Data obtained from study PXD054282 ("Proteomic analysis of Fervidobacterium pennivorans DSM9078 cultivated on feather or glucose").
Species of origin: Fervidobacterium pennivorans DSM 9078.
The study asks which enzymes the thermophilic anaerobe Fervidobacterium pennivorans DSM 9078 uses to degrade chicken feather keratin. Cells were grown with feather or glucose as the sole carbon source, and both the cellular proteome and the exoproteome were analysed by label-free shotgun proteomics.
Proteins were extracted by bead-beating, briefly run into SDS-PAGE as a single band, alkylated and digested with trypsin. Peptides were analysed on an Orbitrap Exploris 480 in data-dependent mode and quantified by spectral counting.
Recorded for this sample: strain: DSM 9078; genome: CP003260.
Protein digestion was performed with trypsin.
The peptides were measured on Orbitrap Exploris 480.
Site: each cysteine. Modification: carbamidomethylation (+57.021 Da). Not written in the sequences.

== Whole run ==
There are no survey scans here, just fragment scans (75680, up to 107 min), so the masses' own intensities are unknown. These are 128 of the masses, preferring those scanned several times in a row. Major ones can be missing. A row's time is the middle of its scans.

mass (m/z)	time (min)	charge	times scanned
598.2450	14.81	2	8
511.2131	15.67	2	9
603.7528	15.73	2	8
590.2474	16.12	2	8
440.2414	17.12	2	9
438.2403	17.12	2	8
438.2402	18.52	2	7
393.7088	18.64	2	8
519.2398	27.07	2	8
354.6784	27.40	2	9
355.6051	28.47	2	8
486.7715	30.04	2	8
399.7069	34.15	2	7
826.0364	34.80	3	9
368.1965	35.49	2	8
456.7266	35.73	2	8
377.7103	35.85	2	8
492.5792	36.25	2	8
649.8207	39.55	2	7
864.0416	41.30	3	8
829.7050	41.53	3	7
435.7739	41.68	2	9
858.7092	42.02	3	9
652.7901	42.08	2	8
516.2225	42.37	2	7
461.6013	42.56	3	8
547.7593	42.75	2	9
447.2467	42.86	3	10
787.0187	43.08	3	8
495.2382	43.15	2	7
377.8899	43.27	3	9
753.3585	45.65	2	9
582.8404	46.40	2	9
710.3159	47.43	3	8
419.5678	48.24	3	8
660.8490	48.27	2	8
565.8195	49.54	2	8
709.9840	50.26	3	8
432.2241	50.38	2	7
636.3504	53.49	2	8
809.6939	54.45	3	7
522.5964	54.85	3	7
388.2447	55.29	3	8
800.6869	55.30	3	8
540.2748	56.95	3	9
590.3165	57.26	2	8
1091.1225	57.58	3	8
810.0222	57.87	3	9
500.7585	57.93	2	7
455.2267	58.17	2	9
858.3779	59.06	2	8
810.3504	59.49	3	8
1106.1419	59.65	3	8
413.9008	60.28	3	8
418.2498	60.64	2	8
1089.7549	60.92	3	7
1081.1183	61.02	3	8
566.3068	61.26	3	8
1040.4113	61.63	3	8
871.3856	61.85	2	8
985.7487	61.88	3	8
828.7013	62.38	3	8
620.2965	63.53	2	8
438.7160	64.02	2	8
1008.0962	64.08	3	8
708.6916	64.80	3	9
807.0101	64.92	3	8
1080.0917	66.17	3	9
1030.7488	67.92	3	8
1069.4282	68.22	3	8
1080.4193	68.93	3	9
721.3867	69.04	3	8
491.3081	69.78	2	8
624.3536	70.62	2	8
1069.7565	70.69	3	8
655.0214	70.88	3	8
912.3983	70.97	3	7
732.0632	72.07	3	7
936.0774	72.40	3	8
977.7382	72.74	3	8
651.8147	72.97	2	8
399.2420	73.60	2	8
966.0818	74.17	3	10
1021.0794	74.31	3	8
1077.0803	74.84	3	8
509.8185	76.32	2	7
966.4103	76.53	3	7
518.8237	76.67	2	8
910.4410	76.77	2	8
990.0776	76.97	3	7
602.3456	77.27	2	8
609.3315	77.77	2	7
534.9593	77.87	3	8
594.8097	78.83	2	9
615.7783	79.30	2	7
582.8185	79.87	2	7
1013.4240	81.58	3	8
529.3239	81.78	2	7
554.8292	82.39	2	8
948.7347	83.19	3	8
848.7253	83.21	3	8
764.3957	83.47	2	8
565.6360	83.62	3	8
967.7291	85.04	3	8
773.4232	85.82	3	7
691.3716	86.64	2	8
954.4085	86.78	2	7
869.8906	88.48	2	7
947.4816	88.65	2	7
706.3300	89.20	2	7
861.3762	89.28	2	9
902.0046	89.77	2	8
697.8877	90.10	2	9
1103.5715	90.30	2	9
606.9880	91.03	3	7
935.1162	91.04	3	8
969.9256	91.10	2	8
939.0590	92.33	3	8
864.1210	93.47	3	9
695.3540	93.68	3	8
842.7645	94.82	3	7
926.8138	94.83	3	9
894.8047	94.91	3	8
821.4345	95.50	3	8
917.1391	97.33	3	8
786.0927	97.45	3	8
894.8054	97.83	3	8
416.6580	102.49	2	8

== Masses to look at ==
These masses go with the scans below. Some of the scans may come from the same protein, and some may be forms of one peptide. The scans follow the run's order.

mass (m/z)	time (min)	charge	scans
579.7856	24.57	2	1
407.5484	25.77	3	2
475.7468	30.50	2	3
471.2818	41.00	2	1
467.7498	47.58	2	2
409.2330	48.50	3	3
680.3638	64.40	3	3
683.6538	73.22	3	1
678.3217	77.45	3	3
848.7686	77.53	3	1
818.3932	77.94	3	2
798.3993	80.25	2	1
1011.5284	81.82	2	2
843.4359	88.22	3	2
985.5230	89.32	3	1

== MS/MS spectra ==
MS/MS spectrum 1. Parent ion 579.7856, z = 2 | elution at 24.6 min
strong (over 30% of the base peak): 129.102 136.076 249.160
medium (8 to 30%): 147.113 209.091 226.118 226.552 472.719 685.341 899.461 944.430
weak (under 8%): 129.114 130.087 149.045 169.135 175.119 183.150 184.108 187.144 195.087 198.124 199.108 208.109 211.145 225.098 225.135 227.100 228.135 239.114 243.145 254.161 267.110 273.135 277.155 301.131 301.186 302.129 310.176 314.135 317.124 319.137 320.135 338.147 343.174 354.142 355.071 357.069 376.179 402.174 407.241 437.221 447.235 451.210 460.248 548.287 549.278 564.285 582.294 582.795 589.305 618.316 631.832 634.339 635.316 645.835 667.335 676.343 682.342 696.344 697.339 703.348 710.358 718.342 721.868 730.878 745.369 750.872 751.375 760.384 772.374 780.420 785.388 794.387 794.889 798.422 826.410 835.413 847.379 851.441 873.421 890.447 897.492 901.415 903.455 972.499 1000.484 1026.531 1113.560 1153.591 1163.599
Putative peptide: LTPEEEEGVR (favoured)
Source protein: L-lysine 2,3-aminomutase (Ferpe_0541, H9UAY6), if the peptide is right
Ions assigned:
129.114: imm(R)
175.119: y1
187.144: a2
460.248: y4
472.719: y8++
718.342: y6
847.379: y7
944.430: y8

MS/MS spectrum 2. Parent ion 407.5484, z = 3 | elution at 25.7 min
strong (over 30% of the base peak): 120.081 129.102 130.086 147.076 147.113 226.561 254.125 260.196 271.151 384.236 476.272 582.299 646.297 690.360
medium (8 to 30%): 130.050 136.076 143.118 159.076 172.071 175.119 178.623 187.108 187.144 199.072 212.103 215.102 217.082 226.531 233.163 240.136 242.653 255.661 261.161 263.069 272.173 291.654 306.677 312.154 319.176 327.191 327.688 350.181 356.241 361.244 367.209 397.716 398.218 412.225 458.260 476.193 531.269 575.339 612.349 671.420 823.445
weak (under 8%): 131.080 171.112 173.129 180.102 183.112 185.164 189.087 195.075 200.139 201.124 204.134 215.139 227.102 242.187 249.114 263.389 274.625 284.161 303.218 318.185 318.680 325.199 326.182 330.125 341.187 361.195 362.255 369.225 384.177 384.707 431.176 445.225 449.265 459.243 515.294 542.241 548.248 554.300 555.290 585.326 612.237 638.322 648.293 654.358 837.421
Putative peptide: NRIM[Oxidation]DVDTLK (secure)
Source protein: L-lysine 2,3-aminomutase (Ferpe_0541, H9UAY6)
Ions assigned:
129.102: y1-H2O
130.086: y1-NH3
147.113: y1
242.187: y2-H2O
254.125: b2-NH3
260.196: y2
271.151: b2
356.241: a3
361.244: y3
367.209: b3-NH3
384.236: b3
431.176: internal DVDT
458.260: y4-H2O
459.243: y4-NH3
476.272: y4
531.269: b4
575.339: y5
582.299: b5-CH4SO
646.297: b5
690.360: y6

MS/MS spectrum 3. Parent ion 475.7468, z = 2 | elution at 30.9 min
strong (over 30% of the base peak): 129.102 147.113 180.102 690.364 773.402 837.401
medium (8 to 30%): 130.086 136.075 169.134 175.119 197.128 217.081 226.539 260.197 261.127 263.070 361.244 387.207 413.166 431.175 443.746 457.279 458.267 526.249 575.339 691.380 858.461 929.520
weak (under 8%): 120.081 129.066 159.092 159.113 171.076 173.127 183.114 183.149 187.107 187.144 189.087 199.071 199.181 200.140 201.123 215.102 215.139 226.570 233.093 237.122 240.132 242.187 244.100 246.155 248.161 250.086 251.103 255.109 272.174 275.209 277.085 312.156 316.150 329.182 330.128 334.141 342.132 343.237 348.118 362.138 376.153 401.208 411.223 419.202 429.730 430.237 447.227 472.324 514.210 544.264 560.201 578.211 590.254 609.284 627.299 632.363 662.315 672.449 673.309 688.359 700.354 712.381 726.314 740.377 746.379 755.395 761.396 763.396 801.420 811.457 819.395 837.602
Compared with scan 2, the neutral mass is about 270.14 Da lighter. Shared peaks include scan 2's y1, y2, y3, y5 and y6. Moved by the same mass: scan 2's b4 to 261.127 (b2 here), b5 to 376.153 (b3 here).
Putative peptide: IM[Oxidation]DVDTLK (secure)
Source protein: L-lysine 2,3-aminomutase (Ferpe_0541, H9UAY6)
Ions assigned:
129.102: y1-H2O
130.086: y1-NH3
147.113: y1
197.128: b2-CH4SO
242.187: y2-H2O
260.197: y2
261.127: b2
312.156: b3-CH4SO
316.150: internal VDT
330.128: internal DVD
343.237: y3-H2O
361.244: y3
362.138: internal M[Oxidation]DV
376.153: b3
387.207: y7-CH4SO++
411.223: b4-CH4SO
419.202: y7++
431.175: internal DVDT
443.746: precursor-CH4SO++
526.249: b5-CH4SO
575.339: y5
590.254: b5
627.299: b6-CH4SO
690.364: y6
740.377: b7-CH4SO
773.402: y7-CH4SO
819.395: y7-H2O
837.401: y7

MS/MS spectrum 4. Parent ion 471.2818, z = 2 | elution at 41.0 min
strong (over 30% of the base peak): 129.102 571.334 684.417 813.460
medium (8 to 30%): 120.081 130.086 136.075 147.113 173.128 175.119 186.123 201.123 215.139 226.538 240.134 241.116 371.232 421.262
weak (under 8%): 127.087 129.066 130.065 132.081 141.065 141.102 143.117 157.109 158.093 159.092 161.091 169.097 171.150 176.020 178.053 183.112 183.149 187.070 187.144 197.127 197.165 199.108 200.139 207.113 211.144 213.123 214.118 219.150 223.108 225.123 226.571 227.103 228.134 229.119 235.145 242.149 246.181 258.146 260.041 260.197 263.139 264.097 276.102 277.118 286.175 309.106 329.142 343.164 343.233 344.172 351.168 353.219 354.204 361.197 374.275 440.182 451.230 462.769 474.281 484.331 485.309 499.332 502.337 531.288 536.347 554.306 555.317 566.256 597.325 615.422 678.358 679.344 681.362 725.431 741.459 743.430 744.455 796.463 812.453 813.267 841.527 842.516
Putative peptide: KEIPLWR (secure)
Source protein: L-lysine 2,3-aminomutase (Ferpe_0541, H9UAY6)
Ions assigned:
157.109: y1-H2O
158.093: y1-NH3
159.092: imm(W)
175.119: y1
240.134: b2-H2O
241.116: b2-NH3
258.146: b2
286.175: y4++
343.233: a3
344.172: y2-NH3
353.219: b3-H2O
354.204: b3-NH3
361.197: y2
371.232: b3
462.769: precursor-NH3++
474.281: y3
554.306: y4-NH3
571.334: y4
684.417: y5
813.460: y6

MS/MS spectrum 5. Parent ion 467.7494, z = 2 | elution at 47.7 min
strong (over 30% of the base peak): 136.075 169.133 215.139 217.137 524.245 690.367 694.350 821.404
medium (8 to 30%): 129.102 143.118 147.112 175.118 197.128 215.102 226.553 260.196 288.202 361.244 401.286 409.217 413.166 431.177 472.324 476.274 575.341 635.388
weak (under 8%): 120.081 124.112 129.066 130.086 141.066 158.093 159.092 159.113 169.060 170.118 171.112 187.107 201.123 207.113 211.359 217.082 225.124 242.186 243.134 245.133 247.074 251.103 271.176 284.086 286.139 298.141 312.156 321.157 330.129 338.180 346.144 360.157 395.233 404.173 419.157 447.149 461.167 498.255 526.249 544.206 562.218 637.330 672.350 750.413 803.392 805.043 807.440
Against scan 3, the neutral mass is about 15.99 Da lighter. The peaks in common include scan 3's y1, y2, y3, y5 and y6. Shifted by that mass: scan 3's b2 to 245.133, b3 to 360.157, y7 to 821.404.
Putative peptide: IMDVDTLK (secure)
Source protein: L-lysine 2,3-aminomutase (Ferpe_0541, H9UAY6)
Ions assigned:
129.102: y1-H2O
130.086: y1-NH3
147.112: y1
217.137: a2
242.186: y2-H2O
245.133: b2
260.196: y2
330.129: internal DVD
346.144: internal MDV
360.157: b3
361.244: y3
431.177: internal DVDT
461.167: internal MDVD
476.274: y4
575.341: y5
672.350: y6-H2O
690.367: y6
803.392: y7-H2O
821.404: y7
Likely co-fragmented peptide: EIGLDAYR (2+, m/z 468.74): y1 175.118, b2 243.134, y2 338.180, y3 409.217, y4 524.245, y5 637.330, y6 694.350, y7 807.440

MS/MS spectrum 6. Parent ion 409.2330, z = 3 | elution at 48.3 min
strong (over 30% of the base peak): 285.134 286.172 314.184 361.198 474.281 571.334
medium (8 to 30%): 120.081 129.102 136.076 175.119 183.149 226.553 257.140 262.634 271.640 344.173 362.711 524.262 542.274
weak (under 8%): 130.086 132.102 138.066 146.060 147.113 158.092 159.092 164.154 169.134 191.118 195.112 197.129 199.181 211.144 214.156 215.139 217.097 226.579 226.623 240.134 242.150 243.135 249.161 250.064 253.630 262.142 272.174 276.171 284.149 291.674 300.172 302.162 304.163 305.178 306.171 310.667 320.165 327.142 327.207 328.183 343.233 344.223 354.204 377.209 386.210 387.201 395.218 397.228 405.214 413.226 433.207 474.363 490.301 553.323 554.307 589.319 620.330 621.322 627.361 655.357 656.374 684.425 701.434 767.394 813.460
Compared with scan 4, the neutral mass is about 284.13 Da heavier. Shared peaks include scan 4's y1, y2, y3, y4, y4++, y5 and y6. Shifted by that mass: that scan's b2 to 542.274 (b4 here), b3 to 655.357 (b5 here).
Putative peptide: HFKEIPLWR (secure)
Source protein: L-lysine 2,3-aminomutase (Ferpe_0541, H9UAY6)
Ions assigned:
120.081: imm(F)
158.092: y1-NH3
159.092: imm(W)
175.119: y1
183.149: internal IP-CO
211.144: internal IP
215.139: internal EI-CO
243.135: internal EI
257.140: a2
262.634: b4-H2O++
271.640: b4++
272.174: internal LW-CO
276.171: internal FK
285.134: b2
286.172: y4++
300.172: internal LW
328.183: b5++
344.173: y2-NH3
361.198: y2
387.201: internal FKE-H2O
395.218: b3-H2O
405.214: internal FKE
413.226: b3
474.281: y3
524.262: b4-H2O
542.274: b4
553.323: y4-H2O
554.307: y4-NH3
571.334: y4
627.361: a5
655.357: b5
684.425: y5
813.460: y6

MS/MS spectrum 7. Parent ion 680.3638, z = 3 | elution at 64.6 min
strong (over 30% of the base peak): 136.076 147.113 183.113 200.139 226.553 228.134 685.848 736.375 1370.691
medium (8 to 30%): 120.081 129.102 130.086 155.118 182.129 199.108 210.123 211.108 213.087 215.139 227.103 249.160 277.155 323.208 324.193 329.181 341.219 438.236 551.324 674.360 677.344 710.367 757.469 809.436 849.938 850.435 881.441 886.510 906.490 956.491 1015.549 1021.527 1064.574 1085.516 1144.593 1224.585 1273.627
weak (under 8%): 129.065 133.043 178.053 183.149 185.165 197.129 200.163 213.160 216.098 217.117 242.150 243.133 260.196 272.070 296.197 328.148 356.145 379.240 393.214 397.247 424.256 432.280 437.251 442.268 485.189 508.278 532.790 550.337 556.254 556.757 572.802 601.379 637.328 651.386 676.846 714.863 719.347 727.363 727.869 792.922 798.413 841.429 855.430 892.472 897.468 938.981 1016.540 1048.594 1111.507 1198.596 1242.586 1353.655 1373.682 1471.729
Putative peptide: QVINLTPEEEEGVRNALK (secure)
Source protein: L-lysine 2,3-aminomutase (Ferpe_0541, H9UAY6)
Ions assigned:
129.102: y1-H2O
130.086: y1-NH3
147.113: y1
185.165: internal VI-CO
197.129: internal LT-H2O
199.108: internal TP
200.139: a2
210.123: b2-H2O
211.108: b2-NH3
213.160: internal VI
215.139: internal LT
227.103: internal PE
228.134: b2
260.196: y2
323.208: b3-H2O
324.193: b3-NH3
328.148: internal TPE
329.181: internal NLT
341.219: b3
356.145: internal PEE
379.240: y7++
437.251: b4-H2O
438.236: b4-NH3
442.268: internal INLT
485.189: internal PEEE
508.278: y9++
550.337: b5-H2O
551.324: b5-NH3
572.802: y10++
601.379: y5
637.328: y11++
651.386: b6-H2O
674.360: precursor-H2O+++
676.846: y12-H2O++
677.344: y12-NH3++
685.848: y12++
727.363: y13-H2O++
727.869: y13-NH3++
736.375: y13++
757.469: y7
792.922: y14++
841.429: y15-NH3++
849.938: y15++
850.435: y15++ 13C
881.441: b16-H2O++
886.510: y8
897.468: y16-H2O++
906.490: y16++
1015.549: y9
1144.593: y10
1273.627: y11
1353.655: y12-NH3
1370.691: y12
1471.729: y13

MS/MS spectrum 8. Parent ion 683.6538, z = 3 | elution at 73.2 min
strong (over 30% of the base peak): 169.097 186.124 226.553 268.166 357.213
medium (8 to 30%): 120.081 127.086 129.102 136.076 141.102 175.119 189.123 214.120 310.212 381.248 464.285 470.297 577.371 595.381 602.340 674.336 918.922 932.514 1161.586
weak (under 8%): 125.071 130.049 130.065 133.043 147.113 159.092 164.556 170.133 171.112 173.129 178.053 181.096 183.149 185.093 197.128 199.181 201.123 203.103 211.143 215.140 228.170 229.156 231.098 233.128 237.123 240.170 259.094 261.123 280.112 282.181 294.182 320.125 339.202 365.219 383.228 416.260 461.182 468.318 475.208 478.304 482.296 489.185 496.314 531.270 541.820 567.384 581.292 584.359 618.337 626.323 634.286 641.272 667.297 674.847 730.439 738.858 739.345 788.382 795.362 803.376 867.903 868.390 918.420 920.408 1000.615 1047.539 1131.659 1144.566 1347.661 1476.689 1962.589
Putative peptide: NVTEEEWNDW[Oxidation]KWQLR (probable)
Source protein: L-lysine 2,3-aminomutase (Ferpe_0541, H9UAY6)
Ions assigned:
159.092: imm(W)
175.119: y1
186.124: a2
214.120: b2
357.213: y5-NH3++
416.260: y3
489.185: internal TEEE
581.292: y8++
602.340: y4
674.336: y9++
730.439: y5
738.858: y10++
803.376: y11++
867.903: y12++
918.420: y13++
918.922: y13++ 13C
932.514: y6
1047.539: y7
1144.566: y8-NH3
1161.586: y8
1347.661: y9
1476.689: y10

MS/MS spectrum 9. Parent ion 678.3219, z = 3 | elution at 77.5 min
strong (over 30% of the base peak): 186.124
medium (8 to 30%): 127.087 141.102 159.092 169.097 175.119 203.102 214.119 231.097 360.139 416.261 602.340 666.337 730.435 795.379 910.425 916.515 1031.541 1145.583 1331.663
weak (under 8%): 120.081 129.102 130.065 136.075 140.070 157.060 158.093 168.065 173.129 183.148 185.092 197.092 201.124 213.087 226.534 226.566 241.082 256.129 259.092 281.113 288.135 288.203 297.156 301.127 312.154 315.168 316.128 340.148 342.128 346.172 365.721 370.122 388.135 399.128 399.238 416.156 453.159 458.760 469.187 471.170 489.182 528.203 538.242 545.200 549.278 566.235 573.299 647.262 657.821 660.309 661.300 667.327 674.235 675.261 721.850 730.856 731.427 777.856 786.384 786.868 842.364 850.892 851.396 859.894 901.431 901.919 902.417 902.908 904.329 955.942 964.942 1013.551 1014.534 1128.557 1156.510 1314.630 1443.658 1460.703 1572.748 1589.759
Relative to scan 8, this peptide measures about 16.00 Da lighter. The peaks in common include that scan's b2, y1, y3, y4 and y5. Moved by the same mass, divided by the ion's charge: scan 8's y6 to 916.515, y7 to 1031.541, y8 to 1145.583, y8++ to 573.299, y9 to 1331.663.
Putative peptide: NVTEEEWNDWKWQLR (secure)
Source protein: L-lysine 2,3-aminomutase (Ferpe_0541, H9UAY6)
Ions assigned:
158.093: y1-NH3
159.092: imm(W)
173.129: internal VT-CO
175.119: y1
186.124: a2
197.092: b2-NH3
201.124: internal VT
203.102: internal TE-CO
213.087: internal TE-H2O
214.119: b2
231.097: internal TE
241.082: internal EE-H2O
259.092: internal EE
288.135: internal EW-CO
288.203: y2
297.156: b3-H2O
301.127: internal WN
315.168: b3
316.128: internal EW
342.128: internal TEE-H2O
360.139: internal TEE
365.721: y5++
370.122: internal EEE-H2O
388.135: internal EEE
399.238: y3-NH3
416.156: internal WND
416.261: y3
458.760: y6++
489.182: internal TEEE
545.200: internal EWND
573.299: y8++
602.340: y4
657.821: y9-NH3++
666.337: y9++
721.850: y10-H2O++
730.435: y5
730.856: y10++
786.868: y11-NH3++
795.379: y11++
850.892: y12-H2O++
851.396: y12-H2O++ 13C
859.894: y12++
910.425: y13++
916.515: y6
1031.541: y7
1128.557: y8-NH3
1145.583: y8
1314.630: y9-NH3
1331.663: y9
1460.703: y10
1589.759: y11

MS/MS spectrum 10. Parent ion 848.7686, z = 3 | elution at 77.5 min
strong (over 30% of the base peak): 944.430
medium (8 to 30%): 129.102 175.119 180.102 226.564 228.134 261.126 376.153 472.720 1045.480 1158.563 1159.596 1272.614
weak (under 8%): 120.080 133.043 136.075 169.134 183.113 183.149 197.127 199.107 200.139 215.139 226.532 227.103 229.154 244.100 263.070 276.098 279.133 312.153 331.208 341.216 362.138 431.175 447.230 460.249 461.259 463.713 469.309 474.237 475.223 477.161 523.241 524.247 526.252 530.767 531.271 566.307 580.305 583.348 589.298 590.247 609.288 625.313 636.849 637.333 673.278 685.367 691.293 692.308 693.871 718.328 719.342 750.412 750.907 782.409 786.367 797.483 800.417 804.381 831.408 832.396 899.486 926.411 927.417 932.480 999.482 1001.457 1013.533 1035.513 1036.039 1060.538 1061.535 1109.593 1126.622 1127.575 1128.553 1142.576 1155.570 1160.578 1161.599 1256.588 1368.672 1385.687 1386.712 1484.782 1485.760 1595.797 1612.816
Relative to scan 3, this peptide measures about 1593.80 Da heavier. The peaks in common include that scan's b2, b3 and b5.
Putative peptide: IM[Oxidation]DVDTLKQVINLTPEEEEGVR (secure)
Source protein: L-lysine 2,3-aminomutase (Ferpe_0541, H9UAY6)
Ions assigned:
175.119: y1
197.127: b2-CH4SO
199.107: internal TP
200.139: internal QV-CO
215.139: internal TL
227.103: internal PE
228.134: internal QV
261.126: b2
263.070: internal M[Oxidation]D
312.153: b3-CH4SO
331.208: y3
341.216: internal QVI
362.138: internal M[Oxidation]DV
376.153: b3
431.175: internal DVDT
447.230: a4
460.249: y4
463.713: y8-H2O++
469.309: internal LKQV
472.720: y8++
475.223: b4
523.241: y9++
526.252: b5-CH4SO
530.767: b9++
580.305: b10++
589.298: y5
590.247: b5
636.849: b11++
673.278: b6-H2O
685.367: b12-NH3++
691.293: b6
693.871: b12++
718.328: y6
750.412: b13++
750.907: b13++ 13C
786.367: b7-H2O
804.381: b7
926.411: y8-H2O
927.417: y8-NH3
932.480: b8
944.430: y8
1045.480: y9
1060.538: b9
1061.535: b9 13C
1142.576: y20++
1158.563: y10
1159.596: b10
1272.614: y11
1368.672: y12-NH3
1385.687: y12
1386.712: b12
1484.782: y13
1595.797: y14-NH3
1612.816: y14

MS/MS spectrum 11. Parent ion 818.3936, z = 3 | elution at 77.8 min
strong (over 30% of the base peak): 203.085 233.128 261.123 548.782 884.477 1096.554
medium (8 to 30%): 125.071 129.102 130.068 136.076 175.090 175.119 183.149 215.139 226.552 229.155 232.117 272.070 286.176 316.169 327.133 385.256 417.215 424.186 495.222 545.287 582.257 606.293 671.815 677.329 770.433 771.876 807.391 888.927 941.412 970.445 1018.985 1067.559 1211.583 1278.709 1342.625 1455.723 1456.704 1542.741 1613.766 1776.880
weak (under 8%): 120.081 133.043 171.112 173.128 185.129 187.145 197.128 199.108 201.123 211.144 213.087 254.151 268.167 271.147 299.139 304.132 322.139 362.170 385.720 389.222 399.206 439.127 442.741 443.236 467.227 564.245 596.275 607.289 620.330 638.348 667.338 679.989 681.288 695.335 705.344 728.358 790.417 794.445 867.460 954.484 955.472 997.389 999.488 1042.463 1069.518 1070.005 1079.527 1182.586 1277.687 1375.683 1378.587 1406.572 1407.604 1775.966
Putative peptide: MAITPYYASLMDPDNPKCPIR (secure)
Source protein: L-lysine 2,3-aminomutase (Ferpe_0541, H9UAY6)
Ions assigned:
133.043: imm(C(cam))
136.076: imm(Y)
171.112: internal TP-CO
173.128: internal SL-CO
175.090: a2
175.119: y1
183.149: internal PI-CO
185.129: internal AI
187.145: internal IT-CO
197.128: internal IT-H2O
199.108: internal TP
201.123: internal SL
203.085: b2
211.144: internal PI
213.087: internal DP
215.139: internal IT
233.128: internal PY-CO
261.123: internal PY
268.167: internal AIT-H2O
286.176: internal AIT
299.139: internal YY-CO
304.132: internal YAS-H2O
316.169: b3
322.139: internal YAS
327.133: internal YY
362.170: internal TPY
385.256: y3
385.720: y6++
389.222: a4
399.206: b4-H2O
417.215: b4
424.186: internal PYY
442.741: y7++
495.222: internal PYYA
545.287: y4
548.782: y9++
582.257: internal PYYAS
606.293: y10++
671.815: y11++
677.329: b6
695.335: internal PYYASL
728.358: y12++
770.433: y6
771.876: y13++
807.391: y14++
867.460: y7-NH3
884.477: y7
888.927: y15++
970.445: y16++
1018.985: y17++
1069.518: y18++
1079.527: y9-NH3
1096.554: y9
1211.583: y10
1342.625: y11
1455.723: y12
1542.741: y13
1613.766: y14

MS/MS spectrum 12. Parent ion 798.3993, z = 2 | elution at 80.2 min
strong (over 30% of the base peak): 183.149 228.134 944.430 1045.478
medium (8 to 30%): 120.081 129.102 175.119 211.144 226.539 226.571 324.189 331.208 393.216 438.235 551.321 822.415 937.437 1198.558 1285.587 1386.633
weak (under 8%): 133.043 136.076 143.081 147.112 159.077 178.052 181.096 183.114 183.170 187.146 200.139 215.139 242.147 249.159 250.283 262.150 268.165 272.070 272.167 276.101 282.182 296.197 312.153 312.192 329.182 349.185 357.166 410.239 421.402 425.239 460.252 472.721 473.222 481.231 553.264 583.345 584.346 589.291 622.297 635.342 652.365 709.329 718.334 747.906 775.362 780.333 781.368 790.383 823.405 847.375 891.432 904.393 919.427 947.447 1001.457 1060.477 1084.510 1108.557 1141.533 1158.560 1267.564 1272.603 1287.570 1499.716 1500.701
Against scan 10, the neutral mass is about 948.50 Da lighter. The peaks in common include scan 10's y4, y5, y6, y8, y8++, y9, y10 and y11.
Putative peptide: [Gln->pyro-Glu]-QVINLTPEEEEGVR (secure)
Source protein: L-lysine 2,3-aminomutase (Ferpe_0541, H9UAY6)
Ions assigned:
175.119: y1
183.114: a2
296.197: a3
312.192: internal LTP
324.189: b3
329.182: internal NLT
331.208: y3
410.239: a4
438.235: b4
460.252: y4
472.721: y8++
473.222: y8++ 13C
551.321: b5
589.291: y5
635.342: b6-NH3
652.365: b6
718.334: y6
847.375: y7
944.430: y8
1045.478: y9
1141.533: y10-NH3
1158.560: y10
1272.603: y11

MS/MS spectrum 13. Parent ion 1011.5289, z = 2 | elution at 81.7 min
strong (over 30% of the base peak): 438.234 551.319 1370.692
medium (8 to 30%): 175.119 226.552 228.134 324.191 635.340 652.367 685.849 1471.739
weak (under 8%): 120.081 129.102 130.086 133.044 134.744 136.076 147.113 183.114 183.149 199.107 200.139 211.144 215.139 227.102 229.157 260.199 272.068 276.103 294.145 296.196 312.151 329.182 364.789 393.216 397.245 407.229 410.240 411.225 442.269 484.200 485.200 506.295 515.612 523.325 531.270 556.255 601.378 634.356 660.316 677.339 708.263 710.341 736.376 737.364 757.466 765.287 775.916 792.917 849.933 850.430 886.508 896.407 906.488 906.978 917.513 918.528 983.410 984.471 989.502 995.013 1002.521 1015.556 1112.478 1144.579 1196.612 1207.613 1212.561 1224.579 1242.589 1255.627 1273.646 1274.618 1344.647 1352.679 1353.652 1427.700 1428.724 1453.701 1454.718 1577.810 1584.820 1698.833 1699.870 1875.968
Against scan 7, the neutral mass is about 17.03 Da lighter. Recurring here: scan 7's y11, y12, y12++, y13, y13++, y14++, y15++ and y16++. Moved by the same mass: scan 7's b3 to 324.191.
Putative peptide: [Gln->pyro-Glu]-QVINLTPEEEEGVRNALK (secure)
Source protein: L-lysine 2,3-aminomutase (Ferpe_0541, H9UAY6)
Ions assigned:
129.102: y1-H2O
130.086: y1-NH3
147.113: y1
183.114: a2
199.107: internal TP
200.139: internal IN-CO
215.139: internal LT
227.102: internal PE
228.134: internal IN
260.199: y2
296.196: a3
324.191: b3
329.182: internal NLT
410.240: a4
438.234: b4
442.269: internal INLT
523.325: a5
551.319: b5
601.378: y5
634.356: b6-H2O
635.340: b6-NH3
652.367: b6
677.339: y12-NH3++
685.849: y12++
736.376: y13++
757.466: y7
792.917: y14++
849.933: y15++
850.430: y15++ 13C
886.508: y8
906.488: y16++
989.502: b9-H2O
1002.521: precursor-H2O++
1015.556: y9
1144.579: y10
1255.627: y11-H2O
1273.646: y11
1352.679: y12-H2O
1353.652: y12-NH3
1370.692: y12
1454.718: y13-NH3
1471.739: y13
1584.820: y14
1875.968: b17

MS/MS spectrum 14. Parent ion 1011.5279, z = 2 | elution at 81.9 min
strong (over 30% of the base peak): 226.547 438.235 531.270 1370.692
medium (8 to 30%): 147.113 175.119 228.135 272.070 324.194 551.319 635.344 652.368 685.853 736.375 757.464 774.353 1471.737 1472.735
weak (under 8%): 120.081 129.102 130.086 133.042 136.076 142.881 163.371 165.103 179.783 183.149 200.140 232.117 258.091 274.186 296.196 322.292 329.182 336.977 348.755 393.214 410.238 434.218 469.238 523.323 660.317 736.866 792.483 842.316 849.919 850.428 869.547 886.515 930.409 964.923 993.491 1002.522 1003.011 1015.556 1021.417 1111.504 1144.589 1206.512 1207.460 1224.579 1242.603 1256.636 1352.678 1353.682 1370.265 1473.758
Same precursor as scan 13 and at about the same time. Shared peaks include scan 13's y7, y8, y9, y10, y12, y12++, y13 and y13++.
Putative peptide: [Gln->pyro-Glu]-QVINLTPEEEEGVRNALK (secure)
Source protein: L-lysine 2,3-aminomutase (Ferpe_0541, H9UAY6)
Ions assigned:
129.102: y1-H2O
130.086: y1-NH3
147.113: y1
200.140: internal IN-CO
228.135: internal IN
296.196: a3
324.194: b3
329.182: internal NLT
410.238: a4
438.235: b4
523.323: a5
551.319: b5
635.344: b6-NH3
652.368: b6
685.853: y12++
736.375: y13++
757.464: y7
886.515: y8
1002.522: precursor-H2O++
1003.011: precursor-NH3++
1015.556: y9
1144.589: y10
1352.678: y12-H2O
1353.682: y12-NH3
1370.692: y12
1471.737: y13
1472.735: y13 13C

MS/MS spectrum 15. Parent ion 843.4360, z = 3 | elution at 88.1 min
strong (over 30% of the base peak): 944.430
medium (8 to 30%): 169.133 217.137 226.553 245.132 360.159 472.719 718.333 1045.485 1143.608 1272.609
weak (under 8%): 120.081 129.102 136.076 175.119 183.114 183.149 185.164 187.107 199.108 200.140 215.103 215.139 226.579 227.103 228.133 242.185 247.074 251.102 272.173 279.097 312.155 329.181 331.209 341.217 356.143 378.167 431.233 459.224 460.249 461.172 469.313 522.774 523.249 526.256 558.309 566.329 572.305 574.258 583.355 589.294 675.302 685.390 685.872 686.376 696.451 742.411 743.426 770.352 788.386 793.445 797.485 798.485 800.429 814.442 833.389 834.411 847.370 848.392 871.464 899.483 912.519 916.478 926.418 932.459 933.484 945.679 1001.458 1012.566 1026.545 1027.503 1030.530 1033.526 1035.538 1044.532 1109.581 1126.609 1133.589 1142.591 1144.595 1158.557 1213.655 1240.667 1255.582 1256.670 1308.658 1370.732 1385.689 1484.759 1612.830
Compared with scan 10, this peptide measures about 16.00 Da lighter. The peaks in common include that scan's y9, y9++, y10, y11, y12, y13, y14 and y20++. Moved by the same mass: that scan's b2 to 245.132, b3 to 360.159, b4 to 459.224, b5 to 574.258, b6 to 675.302.
Putative peptide: IMDVDTLKQVINLTPEEEEGVR (secure)
Source protein: L-lysine 2,3-aminomutase (Ferpe_0541, H9UAY6)
Ions assigned:
175.119: y1
187.107: internal DV-CO
199.108: internal TP
200.140: internal QV-CO
215.103: internal DV
215.139: internal TL
217.137: a2
227.103: internal PE
228.133: internal QV
242.185: internal LK
245.132: b2
247.074: internal MD
329.181: internal NLT
331.209: y3
341.217: internal QVI
356.143: internal PEE
360.159: b3
431.233: a4
459.224: b4
460.249: y4
461.172: internal MDVD
469.313: internal LKQV
472.719: y8++
522.774: b9++
523.249: y9++
572.305: b10++
574.258: b5
589.294: y5
675.302: b6
685.872: b12++
686.376: b12++ 13C
718.333: y6
742.411: b13++
788.386: b7
847.370: y7
916.478: b8
926.418: y8-H2O
944.430: y8
1027.503: b9-NH3
1035.538: y18++
1044.532: b9
1045.485: y9
1133.589: y20-H2O++
1142.591: y20++
1143.608: b10
1158.557: y10
1255.582: y11-NH3
1272.609: y11
1370.732: b12
1385.689: y12
1484.759: y13
1612.830: y14

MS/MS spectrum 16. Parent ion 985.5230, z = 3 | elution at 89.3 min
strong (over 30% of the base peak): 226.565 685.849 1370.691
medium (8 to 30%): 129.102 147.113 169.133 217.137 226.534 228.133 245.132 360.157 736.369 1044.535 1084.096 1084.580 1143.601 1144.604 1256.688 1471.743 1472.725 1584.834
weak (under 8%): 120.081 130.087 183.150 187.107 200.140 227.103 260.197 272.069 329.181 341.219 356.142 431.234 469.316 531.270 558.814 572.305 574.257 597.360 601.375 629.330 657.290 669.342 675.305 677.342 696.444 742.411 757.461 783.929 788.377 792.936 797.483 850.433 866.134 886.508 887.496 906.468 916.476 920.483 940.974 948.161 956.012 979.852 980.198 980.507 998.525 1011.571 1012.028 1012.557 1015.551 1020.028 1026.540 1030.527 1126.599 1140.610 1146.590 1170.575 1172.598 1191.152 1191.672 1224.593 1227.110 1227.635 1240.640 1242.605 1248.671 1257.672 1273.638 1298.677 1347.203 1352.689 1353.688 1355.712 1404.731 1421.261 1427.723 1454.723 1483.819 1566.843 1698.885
Against scan 15, the neutral mass is about 426.26 Da heavier. Recurring here: that scan's b5, b6, b7, b8, b9, b10, b10++ and b13++. Moved by the same mass: scan 15's y1 to 601.375 (y5 here), y3 to 757.461 (y7 here), y4 to 886.508 (y8 here), y5 to 1015.551 (y9 here), y6 to 1144.604 (y10 here).
Putative peptide: IMDVDTLKQVINLTPEEEEGVRNALK (secure)
Source protein: L-lysine 2,3-aminomutase (Ferpe_0541, H9UAY6)
Ions assigned:
129.102: y1-H2O
130.087: y1-NH3
147.113: y1
200.140: internal QV-CO
217.137: a2
227.103: internal PE
228.133: internal QV
245.132: b2
260.197: y2
329.181: internal NLT
341.219: internal QVI
356.142: internal PEE
360.157: b3
469.316: internal LKQV
572.305: b10++
574.257: b5
601.375: y5
657.290: b6-H2O
675.305: b6
677.342: y12-NH3++
685.849: y12++
736.369: y13++
742.411: b13++
757.461: y7
783.929: b14-H2O++
788.377: b7
792.936: b14++
886.508: y8
906.468: y16++
916.476: b8
956.012: y17++
979.852: precursor-NH3+++
998.525: y9-NH3
1015.551: y9
1020.028: y18++
1026.540: b9-H2O
1044.535: b9
1084.096: y19++
1126.599: b10-NH3
1140.610: y20++
1143.601: b10
1144.604: y10
1191.152: y21++
1248.671: y22++
1256.688: b11
1273.638: y11
1347.203: y24-NH3++
1352.689: y12-H2O
1353.688: b12-NH3
1355.712: y24++
1370.691: y12
1404.731: b25++
1421.261: y25++
1454.723: y13-NH3
1471.743: y13
1483.819: b13
1566.843: b14-H2O
1584.834: y14
1698.885: y15

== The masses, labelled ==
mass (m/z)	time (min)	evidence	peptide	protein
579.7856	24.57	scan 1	LTPEEEEGVR (uncertain)	L-lysine 2,3-aminomutase (H9UAY6), if the peptide is right
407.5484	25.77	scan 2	NRIM[Oxidation]DVDTLK	L-lysine 2,3-aminomutase (H9UAY6)
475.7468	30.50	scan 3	IM[Oxidation]DVDTLK	L-lysine 2,3-aminomutase (H9UAY6)
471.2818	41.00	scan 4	KEIPLWR	L-lysine 2,3-aminomutase (H9UAY6)
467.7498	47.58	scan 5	IMDVDTLK	L-lysine 2,3-aminomutase (H9UAY6)
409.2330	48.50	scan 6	HFKEIPLWR	L-lysine 2,3-aminomutase (H9UAY6)
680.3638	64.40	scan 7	QVINLTPEEEEGVRNALK	L-lysine 2,3-aminomutase (H9UAY6)
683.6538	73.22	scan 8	NVTEEEWNDW[Oxidation]KWQLR	L-lysine 2,3-aminomutase (H9UAY6)
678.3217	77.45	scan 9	NVTEEEWNDWKWQLR	L-lysine 2,3-aminomutase (H9UAY6)
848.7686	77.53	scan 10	IM[Oxidation]DVDTLKQVINLTPEEEEGVR	L-lysine 2,3-aminomutase (H9UAY6)
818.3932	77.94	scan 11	MAITPYYASLMDPDNPKCPIR	L-lysine 2,3-aminomutase (H9UAY6)
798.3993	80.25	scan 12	[Gln->pyro-Glu]-QVINLTPEEEEGVR	L-lysine 2,3-aminomutase (H9UAY6)
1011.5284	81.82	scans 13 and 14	[Gln->pyro-Glu]-QVINLTPEEEEGVRNALK	L-lysine 2,3-aminomutase (H9UAY6)
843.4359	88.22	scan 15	IMDVDTLKQVINLTPEEEEGVR	L-lysine 2,3-aminomutase (H9UAY6)
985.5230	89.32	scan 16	IMDVDTLKQVINLTPEEEEGVRNALK	L-lysine 2,3-aminomutase (H9UAY6)

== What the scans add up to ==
- Scans 2, 3, 4, 5, 6, 7, 8, 9, 10, 11, 12, 13, 14, 15 and 16: 10 peptides of L-lysine 2,3-aminomutase (Ferpe_0541, H9UAY6). These scans cover residues 4-55 and 59-79 of its 427 residues. Scan 1 may belong here too.